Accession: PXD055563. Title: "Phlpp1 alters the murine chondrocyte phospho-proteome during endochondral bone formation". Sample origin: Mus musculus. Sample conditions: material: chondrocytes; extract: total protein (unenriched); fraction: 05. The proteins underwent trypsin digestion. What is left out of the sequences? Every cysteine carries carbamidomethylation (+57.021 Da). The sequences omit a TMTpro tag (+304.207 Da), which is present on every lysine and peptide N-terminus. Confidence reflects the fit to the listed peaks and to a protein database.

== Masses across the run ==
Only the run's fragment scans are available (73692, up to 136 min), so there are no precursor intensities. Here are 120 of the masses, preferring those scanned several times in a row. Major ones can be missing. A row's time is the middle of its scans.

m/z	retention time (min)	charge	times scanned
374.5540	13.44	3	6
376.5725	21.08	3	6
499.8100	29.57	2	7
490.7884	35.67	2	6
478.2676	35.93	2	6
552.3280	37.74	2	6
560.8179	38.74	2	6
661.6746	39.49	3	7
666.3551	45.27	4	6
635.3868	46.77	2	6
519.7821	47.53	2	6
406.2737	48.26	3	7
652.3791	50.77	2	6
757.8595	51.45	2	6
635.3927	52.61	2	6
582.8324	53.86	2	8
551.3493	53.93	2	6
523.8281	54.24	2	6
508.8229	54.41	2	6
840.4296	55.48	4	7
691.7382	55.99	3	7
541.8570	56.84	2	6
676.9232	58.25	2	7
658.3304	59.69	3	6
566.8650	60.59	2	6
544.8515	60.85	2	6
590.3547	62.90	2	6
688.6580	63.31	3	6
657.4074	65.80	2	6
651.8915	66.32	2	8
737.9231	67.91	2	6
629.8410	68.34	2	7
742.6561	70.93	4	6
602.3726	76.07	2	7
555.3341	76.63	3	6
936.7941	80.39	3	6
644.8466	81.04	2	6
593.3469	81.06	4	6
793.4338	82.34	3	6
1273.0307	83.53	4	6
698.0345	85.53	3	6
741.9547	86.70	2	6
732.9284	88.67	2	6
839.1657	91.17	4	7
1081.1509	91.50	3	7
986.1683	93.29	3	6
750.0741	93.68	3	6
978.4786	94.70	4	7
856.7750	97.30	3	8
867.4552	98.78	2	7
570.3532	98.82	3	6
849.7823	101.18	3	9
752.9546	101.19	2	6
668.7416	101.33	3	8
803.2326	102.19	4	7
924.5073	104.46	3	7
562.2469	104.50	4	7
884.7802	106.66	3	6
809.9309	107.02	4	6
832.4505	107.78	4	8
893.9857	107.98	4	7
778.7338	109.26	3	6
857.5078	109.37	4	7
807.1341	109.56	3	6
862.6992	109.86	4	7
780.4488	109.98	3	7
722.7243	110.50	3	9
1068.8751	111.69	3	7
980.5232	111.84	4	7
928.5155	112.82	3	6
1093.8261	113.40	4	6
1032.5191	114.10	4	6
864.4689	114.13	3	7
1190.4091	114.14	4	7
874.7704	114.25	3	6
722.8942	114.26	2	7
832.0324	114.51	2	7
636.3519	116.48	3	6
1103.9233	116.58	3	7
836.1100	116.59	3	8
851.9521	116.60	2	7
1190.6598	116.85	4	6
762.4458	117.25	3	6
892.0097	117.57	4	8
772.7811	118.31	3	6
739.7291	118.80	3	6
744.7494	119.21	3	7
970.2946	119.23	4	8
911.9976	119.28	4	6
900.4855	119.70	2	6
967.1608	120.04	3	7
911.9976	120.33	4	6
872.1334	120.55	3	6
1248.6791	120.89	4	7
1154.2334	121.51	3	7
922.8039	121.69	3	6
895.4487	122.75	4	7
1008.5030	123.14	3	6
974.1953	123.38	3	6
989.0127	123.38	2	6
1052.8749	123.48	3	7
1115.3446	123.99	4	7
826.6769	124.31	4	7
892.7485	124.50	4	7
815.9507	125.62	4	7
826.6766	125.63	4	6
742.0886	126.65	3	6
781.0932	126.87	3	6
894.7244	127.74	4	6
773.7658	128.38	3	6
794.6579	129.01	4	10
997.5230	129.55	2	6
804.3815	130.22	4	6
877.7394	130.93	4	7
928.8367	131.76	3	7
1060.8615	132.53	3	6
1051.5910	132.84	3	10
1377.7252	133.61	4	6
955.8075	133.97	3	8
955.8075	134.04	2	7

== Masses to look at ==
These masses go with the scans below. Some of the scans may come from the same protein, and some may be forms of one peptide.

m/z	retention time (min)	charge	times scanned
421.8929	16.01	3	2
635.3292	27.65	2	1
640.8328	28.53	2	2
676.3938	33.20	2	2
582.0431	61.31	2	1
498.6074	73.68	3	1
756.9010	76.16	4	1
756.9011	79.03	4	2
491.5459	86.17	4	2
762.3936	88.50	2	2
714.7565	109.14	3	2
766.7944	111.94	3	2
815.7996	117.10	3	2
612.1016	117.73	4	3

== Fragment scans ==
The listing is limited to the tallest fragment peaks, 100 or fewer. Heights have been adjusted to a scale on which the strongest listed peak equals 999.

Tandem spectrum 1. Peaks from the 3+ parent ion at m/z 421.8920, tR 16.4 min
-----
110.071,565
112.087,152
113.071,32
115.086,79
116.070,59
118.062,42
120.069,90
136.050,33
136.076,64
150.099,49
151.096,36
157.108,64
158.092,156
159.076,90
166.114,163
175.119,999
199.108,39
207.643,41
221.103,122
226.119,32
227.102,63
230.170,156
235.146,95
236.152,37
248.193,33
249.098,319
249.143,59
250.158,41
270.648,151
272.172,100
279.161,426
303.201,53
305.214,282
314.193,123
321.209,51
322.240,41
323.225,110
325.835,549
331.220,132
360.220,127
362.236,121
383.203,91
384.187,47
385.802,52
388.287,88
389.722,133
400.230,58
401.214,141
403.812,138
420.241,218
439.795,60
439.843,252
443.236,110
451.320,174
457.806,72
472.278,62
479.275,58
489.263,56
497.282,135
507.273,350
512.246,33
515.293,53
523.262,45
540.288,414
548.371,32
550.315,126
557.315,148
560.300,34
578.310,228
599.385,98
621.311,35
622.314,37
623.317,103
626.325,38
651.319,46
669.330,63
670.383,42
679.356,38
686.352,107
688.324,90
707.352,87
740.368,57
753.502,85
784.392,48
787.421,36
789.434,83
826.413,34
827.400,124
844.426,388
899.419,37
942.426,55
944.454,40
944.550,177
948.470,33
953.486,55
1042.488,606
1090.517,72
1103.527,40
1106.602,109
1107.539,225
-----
What each peak is:
175.119,y1 +R
331.220,y2 +R
166.114,y2^2
557.315,y4 +PE
279.161,y4^2
686.352,y5 +E
844.426,y7 +SA
420.241,b1 +D
507.273,b2 +S
578.310,b3 +A
707.352,b4 +E
157.108,y1-H2O
158.092,y1-NH3
314.193,y2-NH3
443.236,y3-NH3
540.288,y4-NH3
270.648,y4-NH3^2
669.330,y5-NH3
740.368,y6-NH3
826.413,y7-H2O
827.400,y7-NH3
489.263,b2-H2O
560.300,b3-H2O
479.275,a2
550.315,a3
679.356,a4
383.203,int(PER)
512.246,int(EPER)
112.087,imm. R-NH3
305.214,tag ion
Best match: DSAEPERR (prob. 0.99)
From: Paired amphipathic helix protein Sin3b (Sin3b, Q62141)

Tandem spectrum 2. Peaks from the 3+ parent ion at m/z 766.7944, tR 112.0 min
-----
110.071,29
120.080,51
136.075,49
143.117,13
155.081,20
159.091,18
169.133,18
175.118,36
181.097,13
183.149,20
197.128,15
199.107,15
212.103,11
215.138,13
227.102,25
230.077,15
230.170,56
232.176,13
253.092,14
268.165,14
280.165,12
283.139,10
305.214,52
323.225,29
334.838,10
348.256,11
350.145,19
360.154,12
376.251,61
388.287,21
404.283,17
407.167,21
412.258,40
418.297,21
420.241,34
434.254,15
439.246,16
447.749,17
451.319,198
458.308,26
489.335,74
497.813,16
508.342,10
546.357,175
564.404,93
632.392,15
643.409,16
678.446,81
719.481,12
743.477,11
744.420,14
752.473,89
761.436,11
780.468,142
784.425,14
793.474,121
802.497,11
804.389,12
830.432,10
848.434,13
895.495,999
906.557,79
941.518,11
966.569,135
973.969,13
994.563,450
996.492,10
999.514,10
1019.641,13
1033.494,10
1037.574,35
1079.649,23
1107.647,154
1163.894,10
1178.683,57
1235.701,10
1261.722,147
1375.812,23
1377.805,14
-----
What each peak is:
451.319,y1 +K
564.404,y2 +L
678.446,y3 +N
793.474,y4 +N[+0.9840]
906.557,y5 +L
1019.641,y6 +L
376.251,b1 +A
489.335,b2 +I
546.357,b3 +G
643.409,b4 +P
780.468,b5 +H
895.495,b6 +D
994.563,b7 +V
1107.647,b8 +L
1178.683,b9 +A
439.246,b6-H2O^2
1261.722,b10-H2O
348.256,a1
752.473,a5
966.569,a7
1079.649,a8
155.081,int(GP)
197.128,int(TL-H2O)
215.138,int(TL)
230.077,int(N[+0.9840]N)
253.092,int(HD)
268.165,int(IGP)
350.145,int(PHD)
407.167,int(GPHD)
110.071,imm. H
305.214,tag ion
Best match: AIGPHDVLATLLN[+0.9840]NLK (prob. 0.98)
From: Splicing factor 3B subunit 1 (Sf3b1, Q99NB9)

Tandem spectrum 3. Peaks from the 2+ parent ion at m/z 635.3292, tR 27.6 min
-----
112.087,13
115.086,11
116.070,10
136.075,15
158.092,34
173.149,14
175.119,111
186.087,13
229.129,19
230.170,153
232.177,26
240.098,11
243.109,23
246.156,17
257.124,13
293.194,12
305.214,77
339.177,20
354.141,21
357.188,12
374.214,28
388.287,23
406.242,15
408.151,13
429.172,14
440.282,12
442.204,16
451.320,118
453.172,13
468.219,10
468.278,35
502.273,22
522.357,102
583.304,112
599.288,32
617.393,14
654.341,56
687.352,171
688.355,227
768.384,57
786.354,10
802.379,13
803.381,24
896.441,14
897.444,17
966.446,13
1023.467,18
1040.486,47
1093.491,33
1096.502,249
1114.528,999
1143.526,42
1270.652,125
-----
What each peak is:
175.119,y1 +R
246.156,y2 +A
374.214,y3 +Q
502.273,y4 +Q
687.352,y6 +AN
802.379,y7 +D
468.278,b1 +Y
583.304,b2 +D
654.341,b3 +A
768.384,b4 +N
896.441,b5 +Q
158.092,y1-NH3
229.129,y2-NH3
357.188,y3-NH3
599.288,y5-NH3
440.282,a1
429.172,int(DANQ)
442.204,int(ANQQ)
112.087,imm. R-NH3
136.075,imm. Y
305.214,tag ion
Best match: YDANQQAR (prob. 0.99)
From: Solute carrier family 35 member E1 (Slc35e1, Q8CD26)

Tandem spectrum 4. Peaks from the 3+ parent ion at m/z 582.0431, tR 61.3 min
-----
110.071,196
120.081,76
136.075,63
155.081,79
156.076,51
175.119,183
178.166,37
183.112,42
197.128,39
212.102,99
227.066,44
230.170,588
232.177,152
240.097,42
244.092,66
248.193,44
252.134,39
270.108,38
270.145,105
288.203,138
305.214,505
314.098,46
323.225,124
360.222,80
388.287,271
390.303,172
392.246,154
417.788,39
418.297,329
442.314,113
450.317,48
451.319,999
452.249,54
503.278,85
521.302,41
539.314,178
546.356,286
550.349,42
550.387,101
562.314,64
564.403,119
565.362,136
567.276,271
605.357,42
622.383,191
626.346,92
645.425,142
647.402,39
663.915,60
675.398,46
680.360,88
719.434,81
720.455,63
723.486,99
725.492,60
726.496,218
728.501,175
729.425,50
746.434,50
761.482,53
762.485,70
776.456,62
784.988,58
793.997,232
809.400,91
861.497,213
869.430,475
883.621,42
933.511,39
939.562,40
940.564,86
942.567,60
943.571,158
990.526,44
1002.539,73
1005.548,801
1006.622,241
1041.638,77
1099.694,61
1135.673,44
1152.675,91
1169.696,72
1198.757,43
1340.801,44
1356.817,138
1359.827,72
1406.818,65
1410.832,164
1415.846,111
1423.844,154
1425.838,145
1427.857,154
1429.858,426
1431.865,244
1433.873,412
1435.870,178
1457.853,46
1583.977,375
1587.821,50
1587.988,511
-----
What each peak is:
451.319,y1 +K
883.621,y2 +K
442.314,y2^2
1099.694,y4 +TD
550.349,y4^2
1198.757,y5 +V
663.915,y6^2 +Q
418.297,b1 +L
546.356,b2 +Q
645.425,b3 +V
861.497,b5 +TD
647.402,b6^2 +K
390.303,a1
305.214,tag ion
Best match: LQVTDKK (prob. 0.90)
From: Leucine-rich repeat flightless-interacting protein 1 (Lrrfip1, Q3UZ39)

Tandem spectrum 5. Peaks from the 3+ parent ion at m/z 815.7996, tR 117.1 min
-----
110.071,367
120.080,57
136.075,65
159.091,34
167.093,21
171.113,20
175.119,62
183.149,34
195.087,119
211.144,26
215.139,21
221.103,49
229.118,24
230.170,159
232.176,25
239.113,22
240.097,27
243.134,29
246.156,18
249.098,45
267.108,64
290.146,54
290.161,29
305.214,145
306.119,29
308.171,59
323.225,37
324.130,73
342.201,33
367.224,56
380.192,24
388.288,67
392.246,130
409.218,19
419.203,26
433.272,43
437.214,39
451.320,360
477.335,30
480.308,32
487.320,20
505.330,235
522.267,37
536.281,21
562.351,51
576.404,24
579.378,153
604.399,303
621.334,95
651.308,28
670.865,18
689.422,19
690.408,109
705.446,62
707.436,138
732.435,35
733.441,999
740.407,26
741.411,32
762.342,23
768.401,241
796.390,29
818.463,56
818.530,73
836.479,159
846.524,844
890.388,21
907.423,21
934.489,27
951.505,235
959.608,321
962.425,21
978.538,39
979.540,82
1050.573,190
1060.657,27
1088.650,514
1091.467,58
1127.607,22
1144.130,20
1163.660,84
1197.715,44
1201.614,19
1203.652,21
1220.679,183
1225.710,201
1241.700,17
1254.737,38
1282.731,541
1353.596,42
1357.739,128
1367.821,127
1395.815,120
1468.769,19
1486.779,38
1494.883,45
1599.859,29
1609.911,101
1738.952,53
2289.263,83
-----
What each peak is:
451.320,y1 +K
579.378,y2 +Q
707.436,y3 +Q
836.479,y4 +E
951.505,y5 +D
1050.573,y6 +V
1163.660,y7 +L
1220.679,y8 +G
1357.739,y9 +H
1486.779,y10 +E
1599.859,y11 +I
392.246,b1 +S
505.330,b2 +L
604.399,b3 +V
733.441,b4 +E
846.524,b5 +I
959.608,b6 +I
1088.650,b7 +E
1225.710,b8 +H
1282.731,b9 +G
1395.815,b10 +L
1494.883,b11 +V
1609.911,b12 +D
1738.952,b13 +E
562.351,y2-NH3
689.422,y3-H2O
690.408,y3-NH3
818.463,y4-H2O
1203.652,y8-NH3
670.865,y9-NH3^2
1468.769,y10-H2O
487.320,b2-H2O
477.335,a2
576.404,a3
705.446,a4
818.530,a5
1060.657,a7
1197.715,a8
1254.737,a9
1367.821,a10
167.093,int(HG-CO)
171.113,int(GL)
195.087,int(HG)
215.139,int(EI-CO)
229.118,int(VE)
239.113,int(EH-CO)
243.134,int(EI)
249.098,int(EH-H2O)
267.108,int(EH)
306.119,int(EHG-H2O)
308.171,int(HGL)
324.130,int(EHG)
342.201,int(LVE)
380.192,int(IEH)
437.214,int(IEHG)
110.071,imm. H
305.214,tag ion
Best match: SLVEIIEHGLVDEQQK (prob. 0.99)
From: Splicing factor 3B subunit 1 (Sf3b1, Q99NB9)
Probably co-isolated: QMGFPLIYVEAEQVEDDR/3 at m/z 815.08, with y1 175.119, y2 290.146, b3 621.334, b4 768.401, y7 890.388, b6 978.538

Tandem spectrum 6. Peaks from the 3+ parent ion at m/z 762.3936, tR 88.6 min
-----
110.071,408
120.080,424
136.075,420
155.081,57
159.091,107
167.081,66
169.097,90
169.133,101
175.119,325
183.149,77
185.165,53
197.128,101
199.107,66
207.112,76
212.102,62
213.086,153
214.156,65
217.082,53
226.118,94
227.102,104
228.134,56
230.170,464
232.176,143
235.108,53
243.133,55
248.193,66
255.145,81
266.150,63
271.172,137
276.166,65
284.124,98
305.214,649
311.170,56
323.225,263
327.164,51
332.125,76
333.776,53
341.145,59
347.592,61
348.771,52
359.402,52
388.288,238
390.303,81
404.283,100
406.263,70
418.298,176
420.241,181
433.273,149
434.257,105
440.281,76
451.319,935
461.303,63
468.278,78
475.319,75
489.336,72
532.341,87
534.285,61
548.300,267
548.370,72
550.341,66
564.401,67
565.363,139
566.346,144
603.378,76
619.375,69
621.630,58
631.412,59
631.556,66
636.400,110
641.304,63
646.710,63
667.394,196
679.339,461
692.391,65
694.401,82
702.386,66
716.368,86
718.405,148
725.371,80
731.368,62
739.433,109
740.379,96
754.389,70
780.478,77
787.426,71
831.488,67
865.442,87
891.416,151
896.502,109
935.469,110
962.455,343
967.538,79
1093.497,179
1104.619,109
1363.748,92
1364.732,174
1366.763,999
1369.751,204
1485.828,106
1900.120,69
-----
What each peak is:
451.319,y1 +K
566.346,y2 +D
667.394,y3 +T
780.478,y4 +L
433.273,b1 +Q
548.300,b2 +D
679.339,b3 +M
891.416,b5 +PN[+0.9840]
962.455,b6 +A
1093.497,b7 +M
284.124,int(PN[+0.9840]A)
305.214,tag ion
Best match: QDMPN[+0.9840]AMPVSELTDK (prob. 0.98)
From: ADP-ribosylation factor 5 (Arf5, P84084)

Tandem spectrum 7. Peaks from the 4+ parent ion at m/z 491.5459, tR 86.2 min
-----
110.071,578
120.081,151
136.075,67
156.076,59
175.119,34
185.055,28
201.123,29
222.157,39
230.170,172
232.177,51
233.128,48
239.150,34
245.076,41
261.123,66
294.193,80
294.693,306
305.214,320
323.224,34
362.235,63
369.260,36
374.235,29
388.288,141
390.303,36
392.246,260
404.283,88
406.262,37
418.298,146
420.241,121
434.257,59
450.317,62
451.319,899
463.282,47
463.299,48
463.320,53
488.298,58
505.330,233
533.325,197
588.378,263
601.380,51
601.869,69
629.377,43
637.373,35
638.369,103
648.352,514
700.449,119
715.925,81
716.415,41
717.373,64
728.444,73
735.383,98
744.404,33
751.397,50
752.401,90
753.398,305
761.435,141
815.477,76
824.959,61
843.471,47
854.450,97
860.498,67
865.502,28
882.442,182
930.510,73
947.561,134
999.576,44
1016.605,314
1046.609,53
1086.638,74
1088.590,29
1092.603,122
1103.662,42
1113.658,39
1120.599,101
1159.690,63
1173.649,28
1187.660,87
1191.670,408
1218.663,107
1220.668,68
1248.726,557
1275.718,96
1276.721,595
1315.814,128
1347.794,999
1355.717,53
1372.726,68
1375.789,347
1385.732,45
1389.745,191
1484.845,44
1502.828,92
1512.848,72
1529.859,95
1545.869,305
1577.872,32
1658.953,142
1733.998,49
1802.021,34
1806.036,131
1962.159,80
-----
What each peak is:
451.319,y1 +K
588.378,y2 +H
294.693,y2^2
947.561,y5 +PYV
1103.662,y6 +R
601.869,y7^2 +V
1315.814,y8 +L
715.925,y9^2 +D
1545.869,y10 +D
418.298,b1 +L
533.325,b2 +D
648.352,b3 +D
761.435,b4 +L
860.498,b5 +V
1016.605,b6 +R
1113.658,b7 +P
1276.721,b8 +Y
1375.789,b9 +V
1512.848,b10 +H
1086.638,y6-NH3
999.576,b6-NH3
390.303,a1
505.330,a2
1248.726,a8
1347.794,a9
1484.845,a10
233.128,int(PY-CO)
261.123,int(PY)
369.260,int(LVR)
110.071,imm. H
136.075,imm. Y
305.214,tag ion
Best match: LDDLVRPYVHK (prob. 0.99)
From: Splicing factor 3B subunit 1 (Sf3b1, Q99NB9)

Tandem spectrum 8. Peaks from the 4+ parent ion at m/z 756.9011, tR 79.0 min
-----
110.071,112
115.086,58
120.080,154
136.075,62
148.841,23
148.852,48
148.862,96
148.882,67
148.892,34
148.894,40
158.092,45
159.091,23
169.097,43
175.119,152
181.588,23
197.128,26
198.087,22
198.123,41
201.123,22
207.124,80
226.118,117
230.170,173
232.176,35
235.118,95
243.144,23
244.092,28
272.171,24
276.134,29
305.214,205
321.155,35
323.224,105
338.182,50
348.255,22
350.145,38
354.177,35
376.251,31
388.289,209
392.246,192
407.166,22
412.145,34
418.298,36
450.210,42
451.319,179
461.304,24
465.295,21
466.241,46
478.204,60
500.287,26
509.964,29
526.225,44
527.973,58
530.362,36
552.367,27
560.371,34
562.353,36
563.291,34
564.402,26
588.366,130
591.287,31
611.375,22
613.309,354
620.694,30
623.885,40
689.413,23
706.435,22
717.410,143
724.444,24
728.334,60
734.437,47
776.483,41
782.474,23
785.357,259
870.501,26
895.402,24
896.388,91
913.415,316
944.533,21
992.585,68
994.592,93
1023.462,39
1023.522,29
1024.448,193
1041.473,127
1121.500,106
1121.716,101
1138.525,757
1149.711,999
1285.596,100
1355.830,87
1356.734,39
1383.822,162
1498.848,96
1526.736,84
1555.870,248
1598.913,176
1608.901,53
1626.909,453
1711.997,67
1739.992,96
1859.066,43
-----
What each peak is:
175.119,y1 +R
338.182,y2 +Y
466.241,y3 +Q
613.309,y4 +F
728.334,y5 +D
785.357,y6 +G
913.415,y7 +Q
1041.473,y8 +Q
1138.525,y9 +P
1285.596,y10 +F
1526.736,y13 +GAL
392.246,b1 +S
588.366,b3 +PV
717.410,b4 +E
1149.711,b5 +K
623.885,b6^2 +P
1383.822,b7 +H
1498.848,b8 +N[+0.9840]
500.287,b8^3
1555.870,b9 +G
1626.909,b10 +A
1739.992,b11 +L
870.501,b11^2
158.092,y1-NH3
321.155,y2-NH3
895.402,y7-H2O
896.388,y7-NH3
1023.462,y8-H2O
1024.448,y8-NH3
1121.500,y9-NH3
1608.901,b10-H2O
461.304,a2
560.371,a3
689.413,a4
1121.716,a5
1355.830,a7
1598.913,a10
1711.997,a11
197.128,int(PV)
198.123,int(PQ-CO)
207.124,int(PH-CO)
226.118,int(PQ)
235.118,int(PH)
244.092,int(N[+0.9840]GA)
276.134,int(FQ)
350.145,int(PHN[+0.9840])
354.177,int(PQQ)
407.166,int(PHN[+0.9840]G)
478.204,int(PHN[+0.9840]GA)
526.225,int(PQQGD)
530.362,int(KP)
562.353,int(EK)
591.287,int(PHN[+0.9840]GAL)
992.585,int(PVEKPH)
110.071,imm. H
120.080,imm. F
136.075,imm. Y
305.214,tag ion
Best match: SPVEKPHN[+0.9840]GALFPQQGDFQYR (prob. 0.99)
From: Solute carrier family 35 member E1 (Slc35e1, Q8CD26)

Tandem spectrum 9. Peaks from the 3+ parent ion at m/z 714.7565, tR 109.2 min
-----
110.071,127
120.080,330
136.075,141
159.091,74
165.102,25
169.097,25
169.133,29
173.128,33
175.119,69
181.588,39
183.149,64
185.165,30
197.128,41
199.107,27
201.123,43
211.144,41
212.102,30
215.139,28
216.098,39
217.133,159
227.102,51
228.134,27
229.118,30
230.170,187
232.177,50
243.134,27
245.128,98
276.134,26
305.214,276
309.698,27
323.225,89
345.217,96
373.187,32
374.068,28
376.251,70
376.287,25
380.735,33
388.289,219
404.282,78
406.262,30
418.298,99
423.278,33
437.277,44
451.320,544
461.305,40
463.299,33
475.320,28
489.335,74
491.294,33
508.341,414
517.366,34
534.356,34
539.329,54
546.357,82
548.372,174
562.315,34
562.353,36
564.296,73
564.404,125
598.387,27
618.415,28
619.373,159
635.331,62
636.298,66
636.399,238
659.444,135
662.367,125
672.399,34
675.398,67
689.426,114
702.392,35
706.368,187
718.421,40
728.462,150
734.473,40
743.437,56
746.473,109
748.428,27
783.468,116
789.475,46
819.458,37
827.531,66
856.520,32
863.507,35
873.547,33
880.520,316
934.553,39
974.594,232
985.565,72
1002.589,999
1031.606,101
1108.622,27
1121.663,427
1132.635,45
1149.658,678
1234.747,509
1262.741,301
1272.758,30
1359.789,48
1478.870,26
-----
What each peak is:
451.320,y1 +K
508.341,y2 +G
636.399,y3 +Q
783.468,y4 +F
880.520,y5 +P
689.426,b3 +RID
345.217,b3^2
380.735,b4^2 +A
873.547,b5 +L
437.277,b5^2
1002.589,b6 +E
1149.658,b7 +F
1262.741,b8 +L
1359.789,b9 +P
619.373,y3-NH3
718.421,y10-H2O^2
672.399,b3-NH3
743.437,b4-NH3
856.520,b5-NH3
985.565,b6-NH3
1132.635,b7-NH3
974.594,a6
1121.663,a7
1234.747,a8
183.149,int(LP-CO)
201.123,int(ID-CO)
211.144,int(LP)
215.139,int(LE-CO)
217.133,int(PF-CO)
229.118,int(ID)
243.134,int(LE)
245.128,int(PF)
276.134,int(FQ)
373.187,int(PFQ)
120.080,imm. F
305.214,tag ion
Best match: RIDALEFLPFQGK (prob. 0.99)
From: tRNA (guanine(10)-N(2))-methyltransferase TRMT11 (Trmt11, Q9CWH5)

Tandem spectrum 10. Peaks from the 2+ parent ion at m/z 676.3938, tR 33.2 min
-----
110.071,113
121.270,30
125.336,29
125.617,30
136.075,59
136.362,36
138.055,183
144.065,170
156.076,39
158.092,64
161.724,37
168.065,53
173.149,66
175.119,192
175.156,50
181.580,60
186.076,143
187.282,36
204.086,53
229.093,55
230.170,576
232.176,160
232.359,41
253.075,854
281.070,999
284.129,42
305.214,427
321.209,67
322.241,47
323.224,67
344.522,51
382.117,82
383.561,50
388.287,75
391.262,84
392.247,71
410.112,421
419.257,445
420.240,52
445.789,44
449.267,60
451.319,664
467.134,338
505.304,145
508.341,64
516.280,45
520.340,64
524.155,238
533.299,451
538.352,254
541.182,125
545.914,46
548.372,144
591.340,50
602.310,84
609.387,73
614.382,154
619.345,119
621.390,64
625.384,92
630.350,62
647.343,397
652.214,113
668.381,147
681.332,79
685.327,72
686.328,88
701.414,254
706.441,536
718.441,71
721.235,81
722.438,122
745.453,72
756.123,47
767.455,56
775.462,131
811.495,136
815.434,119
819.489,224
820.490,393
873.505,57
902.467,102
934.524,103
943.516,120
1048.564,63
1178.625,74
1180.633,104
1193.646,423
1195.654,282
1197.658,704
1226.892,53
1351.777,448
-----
What each peak is:
451.319,y1 +K
538.352,y2 +S
625.384,y3 +S
722.438,y4 +P
819.489,y5 +P
419.257,b1 +N
533.299,b2 +N
630.350,b3 +P
520.340,y2-H2O
391.262,a1
505.304,a2
1351.777,prec
305.214,tag ion
Best match: NNPPSSK (prob. 0.99)
From: Crystallin beta-gamma domain containing 1 (Crybg1, A0A0G2JG52)

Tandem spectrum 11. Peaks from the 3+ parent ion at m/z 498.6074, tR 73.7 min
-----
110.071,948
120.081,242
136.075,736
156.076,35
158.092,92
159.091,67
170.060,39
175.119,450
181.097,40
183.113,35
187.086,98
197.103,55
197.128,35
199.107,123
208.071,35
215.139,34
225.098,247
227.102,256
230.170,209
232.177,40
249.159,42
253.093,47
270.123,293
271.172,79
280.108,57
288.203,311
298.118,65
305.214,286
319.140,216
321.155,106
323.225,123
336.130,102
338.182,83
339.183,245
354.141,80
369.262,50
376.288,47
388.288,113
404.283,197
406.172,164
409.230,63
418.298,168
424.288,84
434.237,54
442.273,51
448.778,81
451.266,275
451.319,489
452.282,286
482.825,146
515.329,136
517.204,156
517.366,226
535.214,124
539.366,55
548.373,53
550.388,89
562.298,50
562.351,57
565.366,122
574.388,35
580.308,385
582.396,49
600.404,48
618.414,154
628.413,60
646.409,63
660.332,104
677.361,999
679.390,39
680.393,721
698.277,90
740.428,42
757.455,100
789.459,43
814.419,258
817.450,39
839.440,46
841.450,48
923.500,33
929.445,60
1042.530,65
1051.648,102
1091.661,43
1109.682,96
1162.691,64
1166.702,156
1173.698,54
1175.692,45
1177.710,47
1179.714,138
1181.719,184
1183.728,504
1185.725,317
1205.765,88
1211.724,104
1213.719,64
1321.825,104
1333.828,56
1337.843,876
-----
What each peak is:
175.119,y1 +R
338.182,y2 +Y
451.266,y3 +I
580.308,y4 +E
677.361,y5 +P
339.183,y5^2
814.419,y6 +H
929.445,y7 +D
1042.530,y8 +L
452.282,b1 +F
565.366,b2 +L
680.393,b3 +D
817.450,b4 +H
409.230,b4^2
158.092,y1-NH3
321.155,y2-NH3
434.237,y3-NH3
562.298,y4-H2O
660.332,y5-NH3
424.288,a1
789.459,a4
199.107,int(PE-CO)
225.098,int(DH-CO)
227.102,int(PE)
253.093,int(DH)
110.071,imm. H
120.081,imm. F
136.075,imm. Y
305.214,tag ion
Best match: FLDHPEIYR (prob. 0.99)
From: Paired amphipathic helix protein Sin3b (Sin3b, Q62141)

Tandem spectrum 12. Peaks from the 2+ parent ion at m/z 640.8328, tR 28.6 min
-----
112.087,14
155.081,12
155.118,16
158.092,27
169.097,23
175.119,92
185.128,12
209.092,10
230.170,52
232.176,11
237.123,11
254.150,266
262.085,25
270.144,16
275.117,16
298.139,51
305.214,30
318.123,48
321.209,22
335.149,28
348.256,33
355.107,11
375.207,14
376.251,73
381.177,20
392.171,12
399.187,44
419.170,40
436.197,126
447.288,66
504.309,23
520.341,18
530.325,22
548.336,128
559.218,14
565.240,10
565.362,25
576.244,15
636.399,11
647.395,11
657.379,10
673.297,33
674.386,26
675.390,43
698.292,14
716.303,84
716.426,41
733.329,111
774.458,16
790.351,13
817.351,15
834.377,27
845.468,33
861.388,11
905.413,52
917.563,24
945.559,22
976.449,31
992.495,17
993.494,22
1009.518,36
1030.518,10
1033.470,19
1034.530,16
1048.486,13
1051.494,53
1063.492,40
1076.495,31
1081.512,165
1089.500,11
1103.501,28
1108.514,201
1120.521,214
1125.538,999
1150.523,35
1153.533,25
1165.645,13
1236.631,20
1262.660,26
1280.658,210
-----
What each peak is:
175.119,y1 +R
335.149,y2 +C
436.197,y3 +T
565.240,y4 +E
733.329,y6 +PA
834.377,y7 +T
905.413,y8 +A
376.251,b1 +A
447.288,b2 +A
548.336,b3 +T
716.426,b5 +PA
845.468,b6 +E
158.092,y1-NH3
318.123,y2-NH3
419.170,y3-NH3
716.303,y6-NH3
817.351,y7-NH3
530.325,b3-H2O
348.256,a1
520.341,a3
1280.658,prec
270.144,int(ATP)
298.139,int(PAE)
399.187,int(TPAE)
559.218,int(PAETC)
112.087,imm. R-NH3
305.214,tag ion
Best match: AATPAETCR (prob. 0.99)
From: Leucine-rich repeat flightless-interacting protein 1 (Lrrfip1, Q3UZ39)

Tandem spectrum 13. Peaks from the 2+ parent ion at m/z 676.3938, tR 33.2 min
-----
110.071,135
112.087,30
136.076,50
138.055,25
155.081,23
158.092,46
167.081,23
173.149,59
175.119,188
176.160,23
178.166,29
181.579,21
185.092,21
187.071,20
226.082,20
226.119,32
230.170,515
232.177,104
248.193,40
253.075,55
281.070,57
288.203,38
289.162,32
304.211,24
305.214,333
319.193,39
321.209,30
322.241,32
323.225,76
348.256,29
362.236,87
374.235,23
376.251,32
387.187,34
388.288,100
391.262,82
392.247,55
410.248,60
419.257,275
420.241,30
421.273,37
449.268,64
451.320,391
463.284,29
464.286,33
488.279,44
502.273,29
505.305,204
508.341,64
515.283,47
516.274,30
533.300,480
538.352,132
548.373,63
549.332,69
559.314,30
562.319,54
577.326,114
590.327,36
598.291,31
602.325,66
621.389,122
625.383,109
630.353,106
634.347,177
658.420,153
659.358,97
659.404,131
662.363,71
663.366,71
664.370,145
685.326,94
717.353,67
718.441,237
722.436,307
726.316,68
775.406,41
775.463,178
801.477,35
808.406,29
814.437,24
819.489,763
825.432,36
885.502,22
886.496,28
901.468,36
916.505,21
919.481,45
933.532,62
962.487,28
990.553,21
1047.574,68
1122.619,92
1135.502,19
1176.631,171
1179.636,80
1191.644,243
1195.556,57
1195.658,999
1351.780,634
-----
The same precursor as scan 10 and at about the same time. Shared peaks include scan 10's b1, b2, b3, y1, y2, y3, y4 and y5.
What each peak is:
451.320,y1 +K
538.352,y2 +S
625.383,y3 +S
722.436,y4 +P
819.489,y5 +P
410.248,y5^2
933.532,y6 +N
419.257,b1 +N
533.300,b2 +N
630.353,b3 +P
814.437,b5 +PS
901.468,b6 +S
801.477,y5-H2O
916.505,y6-NH3
516.274,b2-NH3
391.262,a1
505.305,a2
1351.780,prec
305.214,tag ion
Best match: NNPPSSK (prob. 0.99)
From: Crystallin beta-gamma domain containing 1 (Crybg1, A0A0G2JG52)

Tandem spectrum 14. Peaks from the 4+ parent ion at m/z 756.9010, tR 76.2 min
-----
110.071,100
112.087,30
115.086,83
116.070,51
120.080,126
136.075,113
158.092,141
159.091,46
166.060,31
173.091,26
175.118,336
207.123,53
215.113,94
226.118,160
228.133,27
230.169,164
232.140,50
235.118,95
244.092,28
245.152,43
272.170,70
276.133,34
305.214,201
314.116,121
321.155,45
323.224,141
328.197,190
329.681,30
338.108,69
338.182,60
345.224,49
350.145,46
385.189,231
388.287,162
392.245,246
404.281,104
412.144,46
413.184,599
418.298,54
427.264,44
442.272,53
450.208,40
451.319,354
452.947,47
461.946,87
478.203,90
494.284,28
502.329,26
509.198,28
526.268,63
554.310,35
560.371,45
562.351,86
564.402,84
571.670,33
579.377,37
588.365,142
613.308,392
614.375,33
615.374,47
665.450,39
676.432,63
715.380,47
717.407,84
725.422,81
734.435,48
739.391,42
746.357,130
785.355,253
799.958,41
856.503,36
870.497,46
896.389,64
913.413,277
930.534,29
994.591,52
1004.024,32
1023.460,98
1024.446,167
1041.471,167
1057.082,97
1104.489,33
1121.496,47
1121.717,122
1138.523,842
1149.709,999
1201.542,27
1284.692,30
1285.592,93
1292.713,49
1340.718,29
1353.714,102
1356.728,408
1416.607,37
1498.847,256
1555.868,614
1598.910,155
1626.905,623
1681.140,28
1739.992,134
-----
The same precursor as scan 8, but 3 min earlier. Recurring here: scan 8's y1, y2, y4, y6, y7, y8, y9 and y10.
What each peak is:
175.118,y1 +R
338.182,y2 +Y
613.308,y4 +FQ
785.355,y6 +GD
913.413,y7 +Q
1041.471,y8 +Q
1138.523,y9 +P
1285.592,y10 +F
392.245,b1 +S
588.365,b3 +PV
717.407,b4 +E
1149.709,b5 +K
461.946,b7^3 +PH
1498.847,b8 +N[+0.9840]
1555.868,b9 +G
1626.905,b10 +A
1739.992,b11 +L
870.497,b11^2
158.092,y1-NH3
321.155,y2-NH3
896.389,y7-NH3
1023.460,y8-H2O
1024.446,y8-NH3
1121.496,y9-NH3
615.374,b6-NH3^2
560.371,a3
1121.717,a5
1598.910,a10
207.123,int(PH-CO)
226.118,int(PQ)
235.118,int(PH)
244.092,int(N[+0.9840]GA)
276.133,int(FQ)
350.145,int(PHN[+0.9840])
478.203,int(PHN[+0.9840]GA)
562.351,int(EK)
110.071,imm. H
112.087,imm. R-NH3
120.080,imm. F
136.075,imm. Y
305.214,tag ion
Best match: SPVEKPHN[+0.9840]GALFPQQGDFQYR (prob. 0.95)
From: Solute carrier family 35 member E1 (Slc35e1, Q8CD26)

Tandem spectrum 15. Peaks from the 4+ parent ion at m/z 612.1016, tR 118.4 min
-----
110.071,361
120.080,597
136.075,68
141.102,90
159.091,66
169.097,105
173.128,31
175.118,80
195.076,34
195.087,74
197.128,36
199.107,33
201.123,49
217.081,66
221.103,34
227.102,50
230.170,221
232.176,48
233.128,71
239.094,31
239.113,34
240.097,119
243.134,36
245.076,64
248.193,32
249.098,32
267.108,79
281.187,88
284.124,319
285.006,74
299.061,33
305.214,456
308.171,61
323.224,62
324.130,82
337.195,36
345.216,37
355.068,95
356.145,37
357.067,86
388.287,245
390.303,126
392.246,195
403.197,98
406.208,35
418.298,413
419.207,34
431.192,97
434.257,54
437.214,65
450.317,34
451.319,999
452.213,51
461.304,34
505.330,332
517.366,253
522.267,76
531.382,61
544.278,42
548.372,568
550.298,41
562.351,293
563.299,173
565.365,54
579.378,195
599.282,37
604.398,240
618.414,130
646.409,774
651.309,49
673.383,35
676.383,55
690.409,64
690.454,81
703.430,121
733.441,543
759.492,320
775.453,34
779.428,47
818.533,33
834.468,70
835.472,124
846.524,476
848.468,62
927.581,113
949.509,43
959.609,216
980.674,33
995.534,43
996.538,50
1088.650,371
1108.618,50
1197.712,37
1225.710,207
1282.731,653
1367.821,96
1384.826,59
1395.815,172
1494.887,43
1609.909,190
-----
Same neutral mass as scan 5, at another charge. Shared peaks include that scan's b7, b8, b9, b10, b11, b12, y1 and y2.
What each peak is:
451.319,y1 +K
579.378,y2 +Q
392.246,b1 +S
505.330,b2 +L
604.398,b3 +V
733.441,b4 +E
846.524,b5 +I
959.609,b6 +I
1088.650,b7 +E
1225.710,b8 +H
1282.731,b9 +G
1395.815,b10 +L
1494.887,b11 +V
1609.909,b12 +D
562.351,y2-NH3
690.409,y3-NH3
848.468,y12-NH3^2
818.533,a5
1197.712,a8
1367.821,a10
308.171,int(HGL)
324.130,int(EHG)
437.214,int(IEHG)
110.071,imm. H
305.214,tag ion
Best match: SLVEIIEHGLVDEQQK (prob. 0.99)
From: Splicing factor 3B subunit 1 (Sf3b1, Q99NB9)

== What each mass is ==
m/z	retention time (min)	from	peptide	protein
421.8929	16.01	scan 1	DSAEPERR	Sin3b
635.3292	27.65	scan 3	YDANQQAR	Slc35e1
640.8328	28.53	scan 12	AATPAETCR	Lrrfip1
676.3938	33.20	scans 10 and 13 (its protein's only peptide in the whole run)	NNPPSSK	Crybg1 (rests on one peptide)
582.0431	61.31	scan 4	LQVTDKK	Lrrfip1
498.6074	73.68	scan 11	FLDHPEIYR	Sin3b
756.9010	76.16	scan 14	SPVEKPHN[+0.9840]GALFPQQGDFQYR	Slc35e1
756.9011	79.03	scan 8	SPVEKPHN[+0.9840]GALFPQQGDFQYR	Slc35e1
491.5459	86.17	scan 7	LDDLVRPYVHK	Sf3b1
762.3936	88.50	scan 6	QDMPN[+0.9840]AMPVSELTDK	Arf5
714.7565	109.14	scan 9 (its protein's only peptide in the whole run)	RIDALEFLPFQGK	Trmt11 (rests on one peptide)
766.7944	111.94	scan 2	AIGPHDVLATLLN[+0.9840]NLK	Sf3b1
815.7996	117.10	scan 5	SLVEIIEHGLVDEQQK	Sf3b1
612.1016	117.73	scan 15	SLVEIIEHGLVDEQQK	Sf3b1

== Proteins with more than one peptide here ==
- Scans 1 and 11: 2 peptides of Paired amphipathic helix protein Sin3b (Sin3b, Q62141). These scans cover residues 168-176 and 679-686 of its 1098 residues.
- Scans 2, 5, 7 and 15: 3 peptides of Splicing factor 3B subunit 1 (Sf3b1, Q99NB9). These scans cover residues 563-573, 685-700 and 1087-1102 of its 1304 residues.
- Scans 3, 8 and 14: 2 peptides of Solute carrier family 35 member E1 (Slc35e1, Q8CD26). These scans cover residues 337-344 and 363-383 of its 409 residues.
- Scans 4 and 12: 2 peptides of Leucine-rich repeat flightless-interacting protein 1 (Lrrfip1, Q3UZ39). These scans cover residues 564-572 and 594-600 of its 729 residues.